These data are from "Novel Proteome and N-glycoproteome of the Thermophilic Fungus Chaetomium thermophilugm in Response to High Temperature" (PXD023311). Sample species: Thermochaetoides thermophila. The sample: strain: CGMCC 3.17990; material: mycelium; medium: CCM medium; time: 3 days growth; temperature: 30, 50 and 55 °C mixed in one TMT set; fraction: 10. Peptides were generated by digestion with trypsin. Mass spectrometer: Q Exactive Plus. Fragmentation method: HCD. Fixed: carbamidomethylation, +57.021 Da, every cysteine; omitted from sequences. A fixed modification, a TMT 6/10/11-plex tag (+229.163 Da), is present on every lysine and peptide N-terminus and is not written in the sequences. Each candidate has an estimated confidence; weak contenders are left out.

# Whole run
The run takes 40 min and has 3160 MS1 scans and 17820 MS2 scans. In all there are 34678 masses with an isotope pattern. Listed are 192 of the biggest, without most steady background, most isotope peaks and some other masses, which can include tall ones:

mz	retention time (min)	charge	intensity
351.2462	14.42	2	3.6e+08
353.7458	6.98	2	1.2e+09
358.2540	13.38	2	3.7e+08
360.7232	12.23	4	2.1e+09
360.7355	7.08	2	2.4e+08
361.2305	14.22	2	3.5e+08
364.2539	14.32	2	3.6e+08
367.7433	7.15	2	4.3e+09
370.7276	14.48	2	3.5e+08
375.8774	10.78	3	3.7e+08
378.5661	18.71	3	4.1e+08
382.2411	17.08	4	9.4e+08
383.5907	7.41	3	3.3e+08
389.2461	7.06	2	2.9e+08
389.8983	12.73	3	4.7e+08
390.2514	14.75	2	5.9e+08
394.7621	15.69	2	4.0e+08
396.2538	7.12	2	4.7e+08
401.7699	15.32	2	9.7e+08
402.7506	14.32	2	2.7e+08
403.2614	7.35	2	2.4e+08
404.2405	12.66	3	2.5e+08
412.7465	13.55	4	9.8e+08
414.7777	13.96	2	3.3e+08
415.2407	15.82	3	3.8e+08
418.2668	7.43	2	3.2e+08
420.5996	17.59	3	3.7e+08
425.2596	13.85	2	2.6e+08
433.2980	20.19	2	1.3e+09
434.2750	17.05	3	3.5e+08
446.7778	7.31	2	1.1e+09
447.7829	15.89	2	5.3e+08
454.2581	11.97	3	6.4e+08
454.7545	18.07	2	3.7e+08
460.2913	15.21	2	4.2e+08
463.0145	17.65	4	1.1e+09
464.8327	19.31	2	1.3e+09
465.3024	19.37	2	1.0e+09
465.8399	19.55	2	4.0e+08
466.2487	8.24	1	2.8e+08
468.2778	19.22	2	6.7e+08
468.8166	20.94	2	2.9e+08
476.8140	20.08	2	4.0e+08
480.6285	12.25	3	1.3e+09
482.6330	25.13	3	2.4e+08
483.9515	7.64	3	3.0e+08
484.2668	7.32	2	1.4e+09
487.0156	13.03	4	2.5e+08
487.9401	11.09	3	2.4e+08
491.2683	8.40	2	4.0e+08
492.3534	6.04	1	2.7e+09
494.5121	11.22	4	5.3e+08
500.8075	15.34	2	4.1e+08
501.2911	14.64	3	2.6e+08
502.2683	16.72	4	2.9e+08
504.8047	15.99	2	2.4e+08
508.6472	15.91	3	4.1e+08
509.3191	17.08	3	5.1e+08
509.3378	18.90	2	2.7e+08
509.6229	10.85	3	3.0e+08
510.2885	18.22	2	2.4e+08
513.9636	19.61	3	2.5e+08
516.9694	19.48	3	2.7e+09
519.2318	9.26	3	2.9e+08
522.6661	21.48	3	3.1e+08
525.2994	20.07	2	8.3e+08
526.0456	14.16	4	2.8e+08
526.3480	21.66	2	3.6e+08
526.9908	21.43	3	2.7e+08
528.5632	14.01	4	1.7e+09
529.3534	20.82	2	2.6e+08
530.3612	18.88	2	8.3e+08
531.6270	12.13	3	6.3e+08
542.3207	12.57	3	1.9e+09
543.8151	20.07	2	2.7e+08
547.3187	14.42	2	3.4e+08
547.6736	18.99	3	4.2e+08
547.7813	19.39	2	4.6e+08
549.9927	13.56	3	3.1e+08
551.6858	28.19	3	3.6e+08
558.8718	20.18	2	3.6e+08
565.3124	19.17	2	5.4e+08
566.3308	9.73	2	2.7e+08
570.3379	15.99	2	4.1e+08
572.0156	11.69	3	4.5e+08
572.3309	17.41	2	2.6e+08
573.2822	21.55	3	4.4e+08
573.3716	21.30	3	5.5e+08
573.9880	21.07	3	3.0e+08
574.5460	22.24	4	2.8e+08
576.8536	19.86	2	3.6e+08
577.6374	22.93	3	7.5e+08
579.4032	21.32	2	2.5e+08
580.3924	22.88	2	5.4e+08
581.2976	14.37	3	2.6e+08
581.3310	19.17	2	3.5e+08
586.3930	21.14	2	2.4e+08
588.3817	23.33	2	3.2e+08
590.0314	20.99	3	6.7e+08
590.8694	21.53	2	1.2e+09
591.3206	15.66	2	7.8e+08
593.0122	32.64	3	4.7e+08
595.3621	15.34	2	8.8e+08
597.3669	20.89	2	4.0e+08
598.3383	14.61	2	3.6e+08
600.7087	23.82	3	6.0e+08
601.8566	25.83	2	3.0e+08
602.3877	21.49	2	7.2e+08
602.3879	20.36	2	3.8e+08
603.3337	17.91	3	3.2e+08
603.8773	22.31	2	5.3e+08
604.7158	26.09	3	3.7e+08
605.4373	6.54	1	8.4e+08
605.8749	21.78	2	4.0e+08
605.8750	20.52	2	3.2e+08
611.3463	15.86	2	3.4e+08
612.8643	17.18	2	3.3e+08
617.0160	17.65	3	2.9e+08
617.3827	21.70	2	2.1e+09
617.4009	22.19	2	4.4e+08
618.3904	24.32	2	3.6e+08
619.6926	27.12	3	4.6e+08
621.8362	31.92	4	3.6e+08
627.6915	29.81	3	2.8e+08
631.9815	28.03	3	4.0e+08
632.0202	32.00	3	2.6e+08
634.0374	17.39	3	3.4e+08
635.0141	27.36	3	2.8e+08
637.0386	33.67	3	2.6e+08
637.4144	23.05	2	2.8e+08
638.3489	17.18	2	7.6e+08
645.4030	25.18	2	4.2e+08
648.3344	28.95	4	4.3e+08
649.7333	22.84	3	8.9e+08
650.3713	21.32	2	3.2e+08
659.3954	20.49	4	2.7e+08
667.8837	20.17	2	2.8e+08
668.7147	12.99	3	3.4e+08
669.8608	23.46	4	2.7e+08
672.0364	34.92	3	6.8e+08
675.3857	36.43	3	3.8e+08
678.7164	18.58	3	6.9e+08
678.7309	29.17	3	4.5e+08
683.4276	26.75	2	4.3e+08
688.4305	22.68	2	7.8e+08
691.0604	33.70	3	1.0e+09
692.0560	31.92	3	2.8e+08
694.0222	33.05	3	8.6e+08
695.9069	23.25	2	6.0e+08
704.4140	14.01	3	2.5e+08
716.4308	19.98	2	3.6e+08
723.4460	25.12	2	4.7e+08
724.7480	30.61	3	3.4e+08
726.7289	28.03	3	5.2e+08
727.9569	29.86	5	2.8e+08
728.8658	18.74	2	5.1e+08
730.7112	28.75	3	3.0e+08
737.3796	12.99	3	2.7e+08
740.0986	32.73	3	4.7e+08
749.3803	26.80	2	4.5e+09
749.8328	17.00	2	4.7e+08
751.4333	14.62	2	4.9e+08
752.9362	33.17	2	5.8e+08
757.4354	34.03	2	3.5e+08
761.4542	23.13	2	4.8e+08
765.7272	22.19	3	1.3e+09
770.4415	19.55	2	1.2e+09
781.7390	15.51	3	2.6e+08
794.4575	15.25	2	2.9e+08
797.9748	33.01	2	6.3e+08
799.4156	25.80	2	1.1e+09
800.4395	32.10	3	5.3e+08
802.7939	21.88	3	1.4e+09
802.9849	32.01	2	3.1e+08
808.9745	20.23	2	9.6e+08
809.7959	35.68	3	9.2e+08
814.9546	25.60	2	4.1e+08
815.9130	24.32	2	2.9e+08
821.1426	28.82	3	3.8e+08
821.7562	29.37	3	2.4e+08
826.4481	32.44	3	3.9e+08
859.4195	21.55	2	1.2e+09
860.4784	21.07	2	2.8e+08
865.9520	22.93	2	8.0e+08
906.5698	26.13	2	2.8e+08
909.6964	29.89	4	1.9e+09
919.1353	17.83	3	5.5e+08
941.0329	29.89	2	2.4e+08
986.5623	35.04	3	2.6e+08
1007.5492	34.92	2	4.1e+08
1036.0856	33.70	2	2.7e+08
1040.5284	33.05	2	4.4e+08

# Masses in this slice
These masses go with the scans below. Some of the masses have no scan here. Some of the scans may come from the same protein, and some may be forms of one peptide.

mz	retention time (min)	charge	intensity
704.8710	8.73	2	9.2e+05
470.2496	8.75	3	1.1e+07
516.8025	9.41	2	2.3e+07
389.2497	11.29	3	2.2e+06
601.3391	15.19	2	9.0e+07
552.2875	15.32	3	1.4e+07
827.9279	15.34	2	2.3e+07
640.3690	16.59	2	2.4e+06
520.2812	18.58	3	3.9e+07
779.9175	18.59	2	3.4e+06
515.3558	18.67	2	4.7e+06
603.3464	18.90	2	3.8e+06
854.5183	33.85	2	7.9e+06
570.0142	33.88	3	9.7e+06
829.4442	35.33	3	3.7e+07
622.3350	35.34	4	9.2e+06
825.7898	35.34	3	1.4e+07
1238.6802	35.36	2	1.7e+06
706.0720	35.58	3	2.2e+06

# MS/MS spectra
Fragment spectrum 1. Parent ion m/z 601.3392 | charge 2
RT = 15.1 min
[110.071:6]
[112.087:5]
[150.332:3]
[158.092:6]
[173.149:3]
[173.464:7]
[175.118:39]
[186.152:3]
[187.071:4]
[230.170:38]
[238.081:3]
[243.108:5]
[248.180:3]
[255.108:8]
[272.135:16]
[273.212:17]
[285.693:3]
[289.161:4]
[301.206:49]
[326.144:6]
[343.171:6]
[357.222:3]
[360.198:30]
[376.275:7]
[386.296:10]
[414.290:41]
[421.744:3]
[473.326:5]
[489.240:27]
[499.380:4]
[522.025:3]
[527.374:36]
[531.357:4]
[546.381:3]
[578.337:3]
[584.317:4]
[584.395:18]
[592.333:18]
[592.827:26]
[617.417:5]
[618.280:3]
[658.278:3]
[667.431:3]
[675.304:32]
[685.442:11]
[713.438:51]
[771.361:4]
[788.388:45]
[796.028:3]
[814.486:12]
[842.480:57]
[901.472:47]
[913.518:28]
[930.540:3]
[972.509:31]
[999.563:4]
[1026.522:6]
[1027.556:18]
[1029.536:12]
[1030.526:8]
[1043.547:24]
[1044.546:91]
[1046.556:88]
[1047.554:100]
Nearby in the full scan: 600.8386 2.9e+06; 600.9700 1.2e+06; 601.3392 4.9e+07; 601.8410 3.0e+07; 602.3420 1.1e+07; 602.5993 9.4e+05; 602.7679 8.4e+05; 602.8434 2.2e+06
Candidate peptides:
  AILGEEANR (confident)
From: Clathrin light chain (CTHT_0067810, G0SGW5, Chaetomium thermophilum)
Peak annotations:
b6 842.480
b5 713.438
b1 301.206
y8 901.472
y7 788.388
b2 414.290
y1 175.118
whole tag 230.170
b3 527.374
y6 675.304
y3 360.198
b7 913.518
y4 489.240
precursor-NH3^2+ 592.827
b8 1027.556
precursor-H2O^2+ 592.333
b4 584.395
a1 273.212
y2-NH3 272.135
a6 814.486
a5 685.442
a2 386.296
y3-NH3 343.171
y1-NH3 158.092
imm. R-NH3 112.087
internal GE 187.071
a8 999.563
y2 289.161
a3 499.380
y7-NH3 771.361
y5 618.280
y6-NH3 658.278

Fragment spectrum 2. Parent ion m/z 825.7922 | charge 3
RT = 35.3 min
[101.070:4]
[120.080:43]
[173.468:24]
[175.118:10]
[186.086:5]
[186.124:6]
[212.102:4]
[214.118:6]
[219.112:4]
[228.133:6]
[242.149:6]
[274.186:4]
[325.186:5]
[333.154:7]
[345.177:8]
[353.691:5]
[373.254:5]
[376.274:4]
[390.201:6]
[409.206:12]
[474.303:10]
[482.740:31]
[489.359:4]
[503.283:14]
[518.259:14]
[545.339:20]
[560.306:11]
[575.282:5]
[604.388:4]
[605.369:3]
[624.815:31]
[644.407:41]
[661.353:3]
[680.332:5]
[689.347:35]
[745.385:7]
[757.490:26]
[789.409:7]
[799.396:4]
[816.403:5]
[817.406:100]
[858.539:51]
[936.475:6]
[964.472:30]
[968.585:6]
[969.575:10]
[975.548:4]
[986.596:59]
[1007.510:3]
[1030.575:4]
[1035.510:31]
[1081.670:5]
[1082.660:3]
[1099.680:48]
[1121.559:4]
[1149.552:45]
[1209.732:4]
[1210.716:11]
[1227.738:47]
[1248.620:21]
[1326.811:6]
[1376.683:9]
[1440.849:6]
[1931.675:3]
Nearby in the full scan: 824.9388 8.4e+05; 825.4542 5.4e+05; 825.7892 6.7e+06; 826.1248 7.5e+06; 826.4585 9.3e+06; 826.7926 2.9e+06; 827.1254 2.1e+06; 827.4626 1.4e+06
Candidate peptides:
  CIGEQFANVQLQTIVATVVR (confident)
From: Uncharacterized protein (CTHT_0058120, G0SCR1, Chaetomium thermophilum)
Peak annotations:
b5 817.406
y9 986.596
y8 858.539
y10 1099.680
y11 1227.738
b8 1149.552
imm. F 120.080
y6 644.407
b4 689.347
b7 1035.510
b6 964.472
y7 757.490
b9 1248.620
y5 545.339
b2 503.283
b3 560.306
y11-NH3 1210.716
y1 175.118
y9-NH3 969.575
y4 474.303
b10 1376.683
internal FAN 333.154
a5 789.409
internal VQ 228.133
y12 1326.811
a6 936.475
y9-H2O 968.585
internal NV-CO 186.124
internal QL 242.149
b1 390.201
internal NV 214.118
y13 1440.849
y10-H2O 1081.670
internal AN 186.086
y3 373.254
y11-H2O 1209.732
a8 1121.559
y2 274.186
internal FA 219.112
b5-H2O 799.396
imm. Q 101.070
a4 661.353
y10-NH3 1082.660
y11-H2O^2+ 605.369
a7 1007.510

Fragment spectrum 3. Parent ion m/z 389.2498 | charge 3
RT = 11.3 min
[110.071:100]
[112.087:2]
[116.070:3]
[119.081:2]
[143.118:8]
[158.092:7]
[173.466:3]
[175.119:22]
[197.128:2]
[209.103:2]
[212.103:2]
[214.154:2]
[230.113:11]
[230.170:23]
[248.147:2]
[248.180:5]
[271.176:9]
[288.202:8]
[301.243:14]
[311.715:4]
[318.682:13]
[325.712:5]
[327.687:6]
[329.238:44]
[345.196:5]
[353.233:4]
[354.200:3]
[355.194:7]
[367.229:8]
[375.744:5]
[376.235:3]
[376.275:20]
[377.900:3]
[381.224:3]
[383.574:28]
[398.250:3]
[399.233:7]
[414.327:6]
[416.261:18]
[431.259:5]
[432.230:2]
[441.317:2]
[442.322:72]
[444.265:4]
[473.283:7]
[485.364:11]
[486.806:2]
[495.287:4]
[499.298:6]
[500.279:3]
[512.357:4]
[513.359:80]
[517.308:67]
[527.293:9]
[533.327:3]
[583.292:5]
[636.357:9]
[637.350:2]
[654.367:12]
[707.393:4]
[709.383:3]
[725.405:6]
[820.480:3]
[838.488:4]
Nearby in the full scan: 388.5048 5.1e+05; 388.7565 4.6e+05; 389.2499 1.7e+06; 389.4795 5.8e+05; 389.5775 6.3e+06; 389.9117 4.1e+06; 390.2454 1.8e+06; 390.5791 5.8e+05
Candidate peptides: no peptide assigned

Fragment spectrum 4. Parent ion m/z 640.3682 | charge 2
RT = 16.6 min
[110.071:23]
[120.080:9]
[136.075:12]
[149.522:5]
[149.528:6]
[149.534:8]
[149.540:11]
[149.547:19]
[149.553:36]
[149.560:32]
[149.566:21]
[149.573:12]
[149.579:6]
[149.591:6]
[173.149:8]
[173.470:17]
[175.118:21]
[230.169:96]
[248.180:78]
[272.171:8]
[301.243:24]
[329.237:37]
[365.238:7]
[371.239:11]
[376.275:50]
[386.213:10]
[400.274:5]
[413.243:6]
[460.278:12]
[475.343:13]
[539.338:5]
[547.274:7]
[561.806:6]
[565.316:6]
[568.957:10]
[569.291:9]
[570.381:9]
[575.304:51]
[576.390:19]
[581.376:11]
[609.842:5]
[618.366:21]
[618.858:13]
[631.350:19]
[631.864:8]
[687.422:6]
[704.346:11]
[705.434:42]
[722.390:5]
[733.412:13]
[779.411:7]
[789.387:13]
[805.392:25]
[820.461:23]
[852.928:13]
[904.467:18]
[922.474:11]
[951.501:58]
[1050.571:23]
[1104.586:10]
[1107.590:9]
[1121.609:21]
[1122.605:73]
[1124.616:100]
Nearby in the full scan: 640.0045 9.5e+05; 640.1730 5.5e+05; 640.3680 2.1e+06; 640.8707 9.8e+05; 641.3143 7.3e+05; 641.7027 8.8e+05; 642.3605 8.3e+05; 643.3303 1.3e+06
Candidate peptides:
  VMDETVK (confident)
From: Putative TATA binding protein interacting protein (CTHT_0027780, G0S784, Chaetomium thermophilum)
Peak annotations:
whole tag 230.169
y6 951.501
b3 575.304
y1 376.275
y4 705.434
b1 329.237
b5 805.392
a1 301.243
y5 820.461
y3 576.390
b6 904.467
y2 475.343
b2 460.278
b4 704.346
y4-H2O 687.422

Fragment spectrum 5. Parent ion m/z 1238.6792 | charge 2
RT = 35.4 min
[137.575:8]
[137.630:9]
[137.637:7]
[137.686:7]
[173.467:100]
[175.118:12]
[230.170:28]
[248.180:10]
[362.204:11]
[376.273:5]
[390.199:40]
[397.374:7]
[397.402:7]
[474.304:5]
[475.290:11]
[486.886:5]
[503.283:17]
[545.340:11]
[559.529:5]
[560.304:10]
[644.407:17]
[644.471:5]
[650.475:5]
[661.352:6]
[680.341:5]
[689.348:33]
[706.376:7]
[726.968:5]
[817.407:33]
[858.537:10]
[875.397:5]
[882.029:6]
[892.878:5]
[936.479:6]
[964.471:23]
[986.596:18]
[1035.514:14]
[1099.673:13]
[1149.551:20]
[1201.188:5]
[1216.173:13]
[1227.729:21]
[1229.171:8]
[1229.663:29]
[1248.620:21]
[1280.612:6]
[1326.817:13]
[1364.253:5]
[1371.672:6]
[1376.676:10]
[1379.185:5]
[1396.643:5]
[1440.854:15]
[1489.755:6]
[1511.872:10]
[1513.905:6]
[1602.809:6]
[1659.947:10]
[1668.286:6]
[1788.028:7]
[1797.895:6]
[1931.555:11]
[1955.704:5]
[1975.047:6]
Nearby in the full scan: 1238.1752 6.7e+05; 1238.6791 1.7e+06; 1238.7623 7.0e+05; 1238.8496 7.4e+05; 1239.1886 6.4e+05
Candidate peptides:
  CIGEQFANVQLQTIVATVVR picked at isotope +1 (confident)
From: Uncharacterized protein (CTHT_0058120, G0SCR1, Chaetomium thermophilum)
Peak annotations:
b1 390.199
b4 689.348
b5 817.407
precursor-NH3^2+ 1229.663
whole tag 230.170
b6 964.471
y11 1227.729
b9 1248.620
b8 1149.551
y9 986.596
b2 503.283
y6 644.407
y13 1440.854
b7 1035.514
y12 1326.817
y10 1099.673
y1 175.118
a2 475.290
a1 362.204
y5 545.340
b3 560.304
y8 858.537
b10 1376.676
y14 1511.872
precursor-H2O^2+ 1229.171
b11 1489.755
a6 936.479
a4 661.352
y4 474.304

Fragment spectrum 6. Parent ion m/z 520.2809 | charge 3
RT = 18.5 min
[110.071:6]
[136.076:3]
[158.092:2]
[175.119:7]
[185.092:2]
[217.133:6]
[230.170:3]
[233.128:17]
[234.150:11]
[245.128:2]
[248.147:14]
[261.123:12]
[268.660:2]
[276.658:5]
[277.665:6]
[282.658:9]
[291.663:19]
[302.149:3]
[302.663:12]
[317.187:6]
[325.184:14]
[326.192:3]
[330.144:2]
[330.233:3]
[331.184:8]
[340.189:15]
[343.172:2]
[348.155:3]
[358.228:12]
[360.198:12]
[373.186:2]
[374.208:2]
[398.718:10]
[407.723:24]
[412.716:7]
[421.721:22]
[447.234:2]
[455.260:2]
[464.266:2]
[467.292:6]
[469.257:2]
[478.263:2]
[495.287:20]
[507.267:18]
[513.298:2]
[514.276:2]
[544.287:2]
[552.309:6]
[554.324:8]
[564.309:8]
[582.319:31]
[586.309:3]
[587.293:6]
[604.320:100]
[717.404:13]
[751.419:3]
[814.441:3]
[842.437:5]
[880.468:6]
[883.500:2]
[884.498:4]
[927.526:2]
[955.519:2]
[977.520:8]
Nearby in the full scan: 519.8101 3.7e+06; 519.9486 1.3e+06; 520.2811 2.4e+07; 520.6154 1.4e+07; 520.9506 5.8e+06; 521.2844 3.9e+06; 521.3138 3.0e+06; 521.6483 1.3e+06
Candidate peptides:
  GAHSPYLPFGAGR (confident)
From: Uncharacterized protein (CTHT_0058120, G0SCR1, Chaetomium thermophilum)
Peak annotations:
y6 604.320
b4 582.319
b6^2+ 421.721
b3 495.287
b4^2+ 291.663
y5 507.267
internal PY-CO 233.128
b5^2+ 340.189
b3^2+ 248.147
y7 717.404
internal PY 261.123
y4 360.198
y6^2+ 302.663
b2 358.228
b4-H2O^2+ 282.658
b4-H2O 564.309
b5-H2O^2+ 331.184
y9 977.520
a4 554.324
y1 175.119
b6-H2O^2+ 412.716
a3 467.292
y8 880.468
y6-NH3 587.293
internal PF-CO 217.133
imm. H 110.071
b6 842.437
whole tag 230.170
imm. Y 136.076
a2 330.233
a6 814.441
internal PFG 302.149
internal SPY 348.155
internal PYL 374.208
b7^2+ 478.263
internal PFGA 373.186
internal PF 245.128
b7 955.519
y1-NH3 158.092
a7 927.526
internal SPY-H2O 330.144
precursor-H2O^3+ 514.276
internal SP 185.092
y4-NH3 343.172
b7-H2O^2+ 469.257

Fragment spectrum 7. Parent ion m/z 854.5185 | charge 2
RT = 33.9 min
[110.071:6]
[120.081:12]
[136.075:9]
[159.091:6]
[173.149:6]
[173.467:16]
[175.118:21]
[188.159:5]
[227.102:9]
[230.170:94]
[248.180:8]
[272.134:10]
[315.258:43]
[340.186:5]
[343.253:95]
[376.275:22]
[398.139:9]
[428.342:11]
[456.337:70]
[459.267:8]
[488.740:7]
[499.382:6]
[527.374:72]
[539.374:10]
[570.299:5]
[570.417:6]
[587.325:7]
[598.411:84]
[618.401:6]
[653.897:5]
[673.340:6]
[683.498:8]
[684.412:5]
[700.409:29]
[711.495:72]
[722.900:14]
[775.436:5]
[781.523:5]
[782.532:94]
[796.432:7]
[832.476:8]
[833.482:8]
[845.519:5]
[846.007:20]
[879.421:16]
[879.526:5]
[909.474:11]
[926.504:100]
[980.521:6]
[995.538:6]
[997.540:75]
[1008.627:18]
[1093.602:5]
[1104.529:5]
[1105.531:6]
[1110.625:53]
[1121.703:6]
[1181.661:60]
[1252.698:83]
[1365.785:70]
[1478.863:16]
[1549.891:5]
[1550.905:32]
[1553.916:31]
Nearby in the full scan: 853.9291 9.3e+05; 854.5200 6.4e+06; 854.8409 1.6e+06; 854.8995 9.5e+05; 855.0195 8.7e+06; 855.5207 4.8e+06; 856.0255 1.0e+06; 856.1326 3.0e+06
Candidate peptides:
  LLAALAPEIQGLNR (confident)
From: Translin-like protein (CTHT_0047790, G0SAU2, Chaetomium thermophilum)
Peak annotations:
y8 926.504
b1 343.253
b6 782.532
whole tag 230.170
b4 598.411
y12 1252.698
y9 997.540
b5 711.495
b3 527.374
y13 1365.785
b2 456.337
y11 1181.661
y10 1110.625
a1 315.258
y6 700.409
y1 175.118
precursor-NH3^2+ 846.007
b8 1008.627
y8-NH3 909.474
a2 428.342
y2-NH3 272.134
internal PE 227.102
y4 459.267
a5 683.498
y5 587.325
a4 570.417
b9 1121.703
a3 499.382
y9-NH3 980.521
y10-NH3 1093.602
precursor-H2O^2+ 845.519
internal PEI 340.186
y5-NH3 570.299

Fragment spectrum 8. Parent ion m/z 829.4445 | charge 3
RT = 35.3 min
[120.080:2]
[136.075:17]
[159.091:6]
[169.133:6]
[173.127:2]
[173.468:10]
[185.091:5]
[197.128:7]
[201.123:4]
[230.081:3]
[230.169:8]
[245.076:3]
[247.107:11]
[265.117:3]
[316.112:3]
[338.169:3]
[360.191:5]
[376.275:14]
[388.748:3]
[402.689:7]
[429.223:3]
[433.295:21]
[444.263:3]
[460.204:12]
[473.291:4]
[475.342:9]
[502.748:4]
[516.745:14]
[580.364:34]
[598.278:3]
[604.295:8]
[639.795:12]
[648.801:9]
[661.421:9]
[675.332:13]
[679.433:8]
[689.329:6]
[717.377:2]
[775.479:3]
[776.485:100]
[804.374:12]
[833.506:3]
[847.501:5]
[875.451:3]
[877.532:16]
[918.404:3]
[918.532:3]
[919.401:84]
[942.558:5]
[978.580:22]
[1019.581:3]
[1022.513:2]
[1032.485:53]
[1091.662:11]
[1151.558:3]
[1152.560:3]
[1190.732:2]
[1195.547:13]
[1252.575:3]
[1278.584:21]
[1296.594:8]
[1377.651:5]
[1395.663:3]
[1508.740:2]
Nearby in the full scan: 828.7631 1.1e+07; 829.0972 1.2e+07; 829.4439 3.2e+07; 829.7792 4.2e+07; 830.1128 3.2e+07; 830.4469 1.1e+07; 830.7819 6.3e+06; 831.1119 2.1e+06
Candidate peptides:
  DVCAEDIYTVLTTPVFGK (confident)
From: Uncharacterized protein (CTHT_0058120, G0SCR1, Chaetomium thermophilum)
Peak annotations:
y5 776.485
b6 919.401
b7 1032.485
y3 580.364
y7 978.580
b9-H2O 1278.584
y2 433.295
imm. Y 136.075
y6 877.532
y1 376.275
b4 675.332
b8 1195.547
b5 804.374
y8 1091.662
internal YT-H2O 247.107
y4-H2O 661.421
y4 679.433
b9 1296.594
b3 604.295
whole tag 230.169
internal PV 197.128
internal PV-CO 169.133
b10-H2O 1377.651
internal TV 201.123
internal YT 265.117
internal AED 316.112
b10 1395.663
internal ED 245.076
y5^2+ 388.748
b2 444.263
imm. F 120.080
b11 1508.740
y9 1190.732
internal TV-CO 173.127

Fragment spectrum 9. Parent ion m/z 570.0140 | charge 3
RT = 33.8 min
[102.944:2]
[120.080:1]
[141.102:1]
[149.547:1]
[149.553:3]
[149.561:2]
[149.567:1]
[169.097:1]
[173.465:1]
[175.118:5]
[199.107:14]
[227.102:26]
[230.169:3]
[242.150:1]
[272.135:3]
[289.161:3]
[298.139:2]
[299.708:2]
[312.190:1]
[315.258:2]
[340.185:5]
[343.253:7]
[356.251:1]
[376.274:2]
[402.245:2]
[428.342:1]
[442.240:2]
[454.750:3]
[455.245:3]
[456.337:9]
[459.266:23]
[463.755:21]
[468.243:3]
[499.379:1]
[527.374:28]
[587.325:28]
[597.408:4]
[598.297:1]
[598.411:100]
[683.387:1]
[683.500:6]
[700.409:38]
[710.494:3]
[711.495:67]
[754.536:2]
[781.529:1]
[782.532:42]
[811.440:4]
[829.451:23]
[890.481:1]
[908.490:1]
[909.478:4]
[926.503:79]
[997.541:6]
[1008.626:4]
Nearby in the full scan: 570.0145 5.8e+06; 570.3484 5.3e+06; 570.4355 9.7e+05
Same neutral mass as scan 7, at another charge and at about the same time. The peaks in common include scan 7's b6, b8, y1, y4, y5, y6, y8 and y9.
Candidate peptides:
  LLAALAPEIQGLNR (confident)
From: Translin-like protein (CTHT_0047790, G0SAU2, Chaetomium thermophilum)
Peak annotations:
b4 598.411
y8 926.503
b5 711.495
b6 782.532
y6 700.409
y5 587.325
b3 527.374
internal PE 227.102
y4 459.266
y7 829.451
y8^2+ 463.755
internal PE-CO 199.107
b2 456.337
b1 343.253
y9 997.541
a5 683.500
internal PEI 340.185
y1 175.118
y8-NH3 909.478
y7-H2O 811.440
b8 1008.626
y2 289.161
internal PEIQ 468.243
y8-H2O^2+ 454.750
y2-NH3 272.135
whole tag 230.169
y8-NH3^2+ 455.245
a6 754.536
y3 402.245
a1 315.258
internal APE 298.139
y4-NH3 442.240
internal AP 169.097
internal AP-CO 141.102
y8-H2O 908.490
a2 428.342
internal IQ 242.150
a3 499.379

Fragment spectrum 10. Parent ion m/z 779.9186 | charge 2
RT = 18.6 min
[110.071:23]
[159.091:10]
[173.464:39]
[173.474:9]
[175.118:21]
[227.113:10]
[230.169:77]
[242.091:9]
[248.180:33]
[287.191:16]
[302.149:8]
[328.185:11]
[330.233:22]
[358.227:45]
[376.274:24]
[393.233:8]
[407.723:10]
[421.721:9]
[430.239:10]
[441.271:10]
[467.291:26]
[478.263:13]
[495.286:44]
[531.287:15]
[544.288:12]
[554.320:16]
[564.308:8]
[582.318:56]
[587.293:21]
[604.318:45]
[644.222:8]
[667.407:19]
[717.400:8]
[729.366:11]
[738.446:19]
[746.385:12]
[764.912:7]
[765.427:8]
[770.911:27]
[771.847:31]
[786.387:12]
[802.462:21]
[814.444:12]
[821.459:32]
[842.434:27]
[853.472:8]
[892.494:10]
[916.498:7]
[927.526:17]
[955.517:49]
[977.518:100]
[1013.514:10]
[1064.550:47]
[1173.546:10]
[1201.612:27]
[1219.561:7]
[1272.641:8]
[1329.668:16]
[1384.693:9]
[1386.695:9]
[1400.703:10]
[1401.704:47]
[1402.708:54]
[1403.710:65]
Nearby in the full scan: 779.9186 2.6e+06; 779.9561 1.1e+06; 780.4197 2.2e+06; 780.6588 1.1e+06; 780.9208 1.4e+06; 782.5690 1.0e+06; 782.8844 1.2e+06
The same neutral mass as scan 6, at another charge and at about the same time. Shared peaks include scan 6's b6, b6^2+, b7, b7^2+, y1, y6, y7 and y9.
Candidate peptides:
  GAHSPYLPFGAGR (confident)
From: Uncharacterized protein (CTHT_0058120, G0SCR1, Chaetomium thermophilum)
Peak annotations:
y9 977.518
whole tag 230.169
b4 582.318
b7 955.517
y10 1064.550
y6 604.318
b2 358.227
b3 495.286
precursor-H2O^2+ 770.911
b6 842.434
y11 1201.612
a3 467.291
imm. H 110.071
a2 330.233
y1 175.118
y6-NH3 587.293
a7 927.526
b1 287.191
a4 554.320
b7^2+ 478.263
a6 814.444
b6^2+ 421.721
y7 717.400
b4-H2O 564.308
y12 1272.641
internal PFG 302.149

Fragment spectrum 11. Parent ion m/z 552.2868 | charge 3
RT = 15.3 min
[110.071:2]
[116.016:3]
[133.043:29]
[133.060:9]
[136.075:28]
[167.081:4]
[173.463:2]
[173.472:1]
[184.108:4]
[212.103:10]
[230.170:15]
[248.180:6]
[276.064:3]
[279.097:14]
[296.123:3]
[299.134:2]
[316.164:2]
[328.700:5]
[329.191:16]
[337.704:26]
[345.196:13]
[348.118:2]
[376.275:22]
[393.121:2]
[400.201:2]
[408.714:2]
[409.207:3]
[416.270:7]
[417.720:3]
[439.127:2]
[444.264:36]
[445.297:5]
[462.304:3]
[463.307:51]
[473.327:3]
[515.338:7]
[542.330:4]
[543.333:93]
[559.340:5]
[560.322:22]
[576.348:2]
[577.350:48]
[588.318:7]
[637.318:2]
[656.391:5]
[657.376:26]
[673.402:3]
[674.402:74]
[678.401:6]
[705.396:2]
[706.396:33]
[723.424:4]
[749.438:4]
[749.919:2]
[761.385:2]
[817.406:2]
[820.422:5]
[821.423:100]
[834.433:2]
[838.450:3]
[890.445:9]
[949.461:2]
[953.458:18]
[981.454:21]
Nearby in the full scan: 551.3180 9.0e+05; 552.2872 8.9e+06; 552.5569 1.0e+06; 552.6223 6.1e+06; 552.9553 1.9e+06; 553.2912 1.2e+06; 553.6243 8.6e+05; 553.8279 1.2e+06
Candidate peptides:
  DVVYDCPNSK (confident)
From: Uncharacterized protein (CTHT_0058120, G0SCR1, Chaetomium thermophilum)
Peak annotations:
b5 821.423
b3 543.333
y4 674.402
y2 463.307
y3 577.350
b2 444.264
b4 706.396
imm. C(cam) 133.043
imm. Y 136.075
y4-NH3 657.376
y4^2+ 337.704
y3-NH3 560.322
y1 376.275
b6 981.454
a6 953.458
y4-NH3^2+ 329.191
whole tag 230.170
internal YD 279.097
b1 345.196
internal PN 212.103
a3 515.338
a2 416.270
a4 678.401
y4-H2O^2+ 328.700
y3-H2O 559.340
y4-H2O 656.391
y2-H2O 445.297
internal PN-CO 184.108
internal DC 276.064
y5^2+ 417.720
y5-NH3^2+ 409.207
y5 834.433
y6 949.461
y5-NH3 817.406
internal YDC 439.127
internal PNS 299.134
y5-H2O^2+ 408.714

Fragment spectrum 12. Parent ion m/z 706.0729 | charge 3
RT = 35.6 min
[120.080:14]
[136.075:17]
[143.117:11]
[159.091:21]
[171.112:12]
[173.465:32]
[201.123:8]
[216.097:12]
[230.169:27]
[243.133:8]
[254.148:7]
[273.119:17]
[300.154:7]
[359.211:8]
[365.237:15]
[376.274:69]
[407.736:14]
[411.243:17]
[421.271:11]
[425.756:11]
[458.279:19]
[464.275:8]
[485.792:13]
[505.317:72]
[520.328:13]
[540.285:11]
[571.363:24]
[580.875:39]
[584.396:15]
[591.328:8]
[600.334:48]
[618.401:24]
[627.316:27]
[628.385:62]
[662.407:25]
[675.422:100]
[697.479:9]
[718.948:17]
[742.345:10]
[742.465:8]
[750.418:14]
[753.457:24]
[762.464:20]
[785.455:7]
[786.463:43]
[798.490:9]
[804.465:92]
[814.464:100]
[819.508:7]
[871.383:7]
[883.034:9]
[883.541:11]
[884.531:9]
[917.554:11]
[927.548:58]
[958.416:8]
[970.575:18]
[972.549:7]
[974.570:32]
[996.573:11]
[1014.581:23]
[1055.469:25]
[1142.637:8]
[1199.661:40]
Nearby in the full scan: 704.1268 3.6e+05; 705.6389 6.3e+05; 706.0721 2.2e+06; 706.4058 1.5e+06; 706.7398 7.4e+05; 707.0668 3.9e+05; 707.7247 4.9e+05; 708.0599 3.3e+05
Candidate peptides:
  EVLGWLSQGIEGLEK (confident)
From: Protein transport protein sec16 (CTHT_0067660, G0SGV0, Chaetomium thermophilum)
Peak annotations:
b5 814.464
y4 675.422
y5 804.465
y2 505.317
y1 376.274
b4 628.385
b6 927.548
b9 1199.661
y7 974.570
whole tag 230.169
b3 571.363
y3 618.401
b7 1014.581
imm. W 159.091
b2 458.279
internal SQG 273.119
internal SQ 216.097
internal LG 171.112
internal LG-CO 143.117
b7-H2O 996.573
y6 917.554
b8 1142.637
internal LS 201.123
b1 359.211
internal IE 243.133
internal GIE 300.154

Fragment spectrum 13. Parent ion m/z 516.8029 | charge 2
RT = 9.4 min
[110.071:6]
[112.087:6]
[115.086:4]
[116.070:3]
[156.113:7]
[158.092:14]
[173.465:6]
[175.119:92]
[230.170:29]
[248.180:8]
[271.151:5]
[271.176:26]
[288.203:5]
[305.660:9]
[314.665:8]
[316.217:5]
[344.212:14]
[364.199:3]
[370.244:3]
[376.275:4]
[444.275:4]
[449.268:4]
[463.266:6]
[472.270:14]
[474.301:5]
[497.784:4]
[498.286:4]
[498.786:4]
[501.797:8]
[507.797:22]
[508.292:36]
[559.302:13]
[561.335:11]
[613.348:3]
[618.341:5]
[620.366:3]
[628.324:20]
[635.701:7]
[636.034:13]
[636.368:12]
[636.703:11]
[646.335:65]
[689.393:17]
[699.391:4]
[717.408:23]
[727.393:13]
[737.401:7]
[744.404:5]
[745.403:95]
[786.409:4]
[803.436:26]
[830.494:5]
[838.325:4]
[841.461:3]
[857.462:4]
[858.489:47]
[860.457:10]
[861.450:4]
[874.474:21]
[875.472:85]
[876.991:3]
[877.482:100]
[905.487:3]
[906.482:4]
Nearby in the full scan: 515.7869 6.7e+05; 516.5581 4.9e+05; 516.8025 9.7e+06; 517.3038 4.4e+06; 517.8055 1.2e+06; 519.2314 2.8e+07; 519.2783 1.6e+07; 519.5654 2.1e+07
Candidate peptides:
  NQSSVLR (confident)
From: Putative TATA binding protein interacting protein (CTHT_0027780, G0S784, Chaetomium thermophilum)
Peak annotations:
b5 745.403
y1 175.119
b4 646.335
b6 858.489
precursor-NH3^2+ 508.292
whole tag 230.170
y2-NH3 271.176
a5 717.408
precursor-H2O^2+ 507.797
b4-H2O 628.324
y6 689.393
b1 344.212
y1-NH3 158.092
b2 472.270
b5-H2O 727.393
b3 559.302
y5 561.335
imm. R-NH3 112.087
a4 618.341
a1 316.217
y4 474.301
y2 288.203
a6 830.494
a2 444.275
b6-NH3 841.461
y3-NH3 370.244

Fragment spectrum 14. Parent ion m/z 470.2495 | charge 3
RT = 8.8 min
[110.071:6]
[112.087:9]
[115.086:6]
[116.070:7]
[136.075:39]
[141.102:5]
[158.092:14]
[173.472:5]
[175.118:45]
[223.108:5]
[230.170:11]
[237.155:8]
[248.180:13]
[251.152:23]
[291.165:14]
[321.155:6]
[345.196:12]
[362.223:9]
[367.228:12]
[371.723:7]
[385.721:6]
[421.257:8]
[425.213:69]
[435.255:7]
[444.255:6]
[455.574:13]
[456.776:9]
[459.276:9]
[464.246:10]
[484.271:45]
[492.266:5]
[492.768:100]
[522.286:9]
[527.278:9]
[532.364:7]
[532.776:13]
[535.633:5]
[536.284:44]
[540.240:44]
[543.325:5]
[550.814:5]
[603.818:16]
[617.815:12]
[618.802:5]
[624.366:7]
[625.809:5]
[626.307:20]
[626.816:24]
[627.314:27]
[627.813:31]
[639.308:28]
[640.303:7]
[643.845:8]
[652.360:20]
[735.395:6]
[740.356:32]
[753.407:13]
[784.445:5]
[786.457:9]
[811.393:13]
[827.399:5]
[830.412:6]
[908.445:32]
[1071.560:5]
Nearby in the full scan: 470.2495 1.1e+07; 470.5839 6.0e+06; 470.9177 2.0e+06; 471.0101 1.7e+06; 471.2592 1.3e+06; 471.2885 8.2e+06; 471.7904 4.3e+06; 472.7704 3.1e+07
Candidate peptides:
  DRPATVDSYR (confident)
From: Uncharacterized protein (CTHT_0059960, G0SEW7, Chaetomium thermophilum)
Peak annotations:
b7^2+ 492.768
y3 425.213
y1 175.118
b2-NH3 484.271
y4 540.240
b8^2+ 536.284
imm. Y 136.075
y6 740.356
y8 908.445
y5 639.308
b2^2+ 251.152
b4-NH3 652.360
y1-NH3 158.092
b3-NH3^2+ 291.165
y9^2+ 532.776
b5-NH3 753.407
y7 811.393
b1 345.196
b9^2+ 617.815
whole tag 230.170
precursor-H2O^3+ 464.246
b8-H2O^2+ 527.278
imm. R-NH3 112.087
b6^2+ 435.255
b5^2+ 385.721
y2-NH3 321.155
b8 1071.560

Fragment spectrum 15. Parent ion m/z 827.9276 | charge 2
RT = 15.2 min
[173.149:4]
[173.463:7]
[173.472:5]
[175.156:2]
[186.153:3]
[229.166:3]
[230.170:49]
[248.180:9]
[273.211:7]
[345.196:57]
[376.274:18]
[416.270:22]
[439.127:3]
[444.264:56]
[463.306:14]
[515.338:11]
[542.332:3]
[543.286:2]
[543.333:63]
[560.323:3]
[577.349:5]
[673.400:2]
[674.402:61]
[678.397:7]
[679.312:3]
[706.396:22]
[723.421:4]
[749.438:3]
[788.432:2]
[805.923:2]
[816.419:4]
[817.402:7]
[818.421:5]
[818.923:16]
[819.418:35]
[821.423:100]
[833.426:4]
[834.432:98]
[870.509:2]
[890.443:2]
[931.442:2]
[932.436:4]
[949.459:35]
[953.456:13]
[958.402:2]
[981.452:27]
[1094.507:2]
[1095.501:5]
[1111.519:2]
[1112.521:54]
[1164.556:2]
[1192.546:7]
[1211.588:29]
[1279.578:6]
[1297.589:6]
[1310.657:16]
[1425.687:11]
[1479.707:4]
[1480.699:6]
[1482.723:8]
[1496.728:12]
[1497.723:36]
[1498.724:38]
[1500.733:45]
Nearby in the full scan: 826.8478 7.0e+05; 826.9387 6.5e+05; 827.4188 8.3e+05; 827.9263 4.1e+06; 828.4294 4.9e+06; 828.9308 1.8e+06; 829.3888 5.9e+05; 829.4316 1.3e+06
The same neutral mass as scan 11, at another charge and at about the same time. The peaks in common include scan 11's b5, b6, y1, y2, y3, y4, y5 and y6.
Candidate peptides:
  DVVYDCPNSK (confident)
From: Uncharacterized protein (CTHT_0058120, G0SCR1, Chaetomium thermophilum)
Peak annotations:
b5 821.423
y5 834.432
b3 543.333
y4 674.402
b1 345.196
b2 444.264
y7 1112.521
whole tag 230.170
y6 949.459
precursor-NH3^2+ 819.418
y8 1211.588
b6 981.452
a2 416.270
b4 706.396
y1 376.274
y9 1310.657
precursor-H2O^2+ 818.923
y2 463.306
a6 953.456
a3 515.338
y5-NH3 817.402
a4 678.397
b8 1192.546
b9 1279.578
y7-NH3 1095.501
y3 577.349
y5-H2O 816.419
y6-NH3 932.436
y3-NH3 560.323
internal YDC 439.127
a8 1164.556
y6-H2O 931.442
y7-H2O 1094.507

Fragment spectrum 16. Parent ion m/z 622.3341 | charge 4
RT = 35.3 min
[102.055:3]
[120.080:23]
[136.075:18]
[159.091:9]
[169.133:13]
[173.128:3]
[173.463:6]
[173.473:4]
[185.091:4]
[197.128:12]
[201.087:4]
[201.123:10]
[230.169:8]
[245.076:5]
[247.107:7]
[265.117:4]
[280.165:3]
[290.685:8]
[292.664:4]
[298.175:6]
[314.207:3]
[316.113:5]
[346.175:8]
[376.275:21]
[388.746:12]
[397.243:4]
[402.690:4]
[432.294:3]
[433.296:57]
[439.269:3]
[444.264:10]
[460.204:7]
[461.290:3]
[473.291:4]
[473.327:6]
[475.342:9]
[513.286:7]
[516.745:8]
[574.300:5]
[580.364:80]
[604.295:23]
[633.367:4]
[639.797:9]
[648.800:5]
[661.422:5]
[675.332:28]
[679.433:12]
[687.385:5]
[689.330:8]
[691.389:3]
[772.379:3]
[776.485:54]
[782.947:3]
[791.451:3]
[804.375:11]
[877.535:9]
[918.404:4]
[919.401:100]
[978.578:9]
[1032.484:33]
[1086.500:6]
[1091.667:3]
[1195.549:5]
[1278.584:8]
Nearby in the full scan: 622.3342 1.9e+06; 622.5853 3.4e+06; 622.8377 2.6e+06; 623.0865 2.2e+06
The same neutral mass as scan 8, in a different charge state and at about the same time. Shared peaks include that scan's y2, y3, y4, y5, y5^2+, y6, y7 and y8.
Candidate peptides:
  DVCAEDIYTVLTTPVFGK (confident)
From: Uncharacterized protein (CTHT_0058120, G0SCR1, Chaetomium thermophilum)
Peak annotations:
b6 919.401
y3 580.364
y2 433.296
y5 776.485
b7 1032.484
b4 675.332
imm. F 120.080
b3 604.295
y1 376.275
imm. Y 136.075
internal PV-CO 169.133
internal PV 197.128
y5^2+ 388.746
y4 679.433
b5 804.375
b2 444.264
internal TV 201.123
y7 978.578
y6 877.535
y3^2+ 290.685
b9-H2O 1278.584
whole tag 230.169
internal YT-H2O 247.107
internal TPV 298.175
internal AED 316.113
b8 1195.549
internal ED 245.076
y4-H2O 661.422
internal YT 265.117
internal AE 201.087
internal TVL 314.207
imm. E 102.055
internal TV-CO 173.128
y6^2+ 439.269
internal TPV-H2O 280.165
y8 1091.667

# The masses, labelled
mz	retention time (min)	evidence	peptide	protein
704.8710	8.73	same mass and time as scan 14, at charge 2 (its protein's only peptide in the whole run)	DRPATVDSYR	Uncharacterized protein (G0SEW7) (rests on one peptide)
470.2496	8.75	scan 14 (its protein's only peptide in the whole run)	DRPATVDSYR	Uncharacterized protein (G0SEW7) (rests on one peptide)
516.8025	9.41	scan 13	NQSSVLR	Putative TATA binding protein interacting protein (G0S784)
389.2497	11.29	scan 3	unknown	-
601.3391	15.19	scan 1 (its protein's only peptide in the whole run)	AILGEEANR	Clathrin light chain (G0SGW5) (rests on one peptide)
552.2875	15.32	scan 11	DVVYDCPNSK	Uncharacterized protein (G0SCR1)
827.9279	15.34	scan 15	DVVYDCPNSK	Uncharacterized protein (G0SCR1)
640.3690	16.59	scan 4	VMDETVK	Putative TATA binding protein interacting protein (G0S784)
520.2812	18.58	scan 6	GAHSPYLPFGAGR	Uncharacterized protein (G0SCR1)
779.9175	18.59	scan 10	GAHSPYLPFGAGR	Uncharacterized protein (G0SCR1)
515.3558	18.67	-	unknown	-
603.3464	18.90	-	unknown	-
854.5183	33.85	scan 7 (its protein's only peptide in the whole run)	LLAALAPEIQGLNR	Translin-like protein (G0SAU2) (rests on one peptide)
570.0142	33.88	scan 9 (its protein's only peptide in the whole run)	LLAALAPEIQGLNR	Translin-like protein (G0SAU2) (rests on one peptide)
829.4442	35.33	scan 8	DVCAEDIYTVLTTPVFGK	Uncharacterized protein (G0SCR1)
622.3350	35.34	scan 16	DVCAEDIYTVLTTPVFGK	Uncharacterized protein (G0SCR1)
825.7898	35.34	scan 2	CIGEQFANVQLQTIVATVVR	Uncharacterized protein (G0SCR1)
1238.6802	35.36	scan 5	CIGEQFANVQLQTIVATVVR picked at isotope +1	Uncharacterized protein (G0SCR1)
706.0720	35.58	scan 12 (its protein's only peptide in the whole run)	EVLGWLSQGIEGLEK	Protein transport protein sec16 (G0SGV0) (rests on one peptide)

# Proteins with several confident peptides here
- Scans 2, 5, 6, 8, 10, 11, 15 and 16: 4 peptides of Uncharacterized protein (CTHT_0058120, G0SCR1, Chaetomium thermophilum). These scans cover residues 181-208, 521-533 and 536-555 of its 594 residues.
- Scans 4 and 13: 2 peptides of Putative TATA binding protein interacting protein (CTHT_0027780, G0S784, Chaetomium thermophilum). These scans cover residues 1088-1094 and 1165-1171 of its 1353 residues.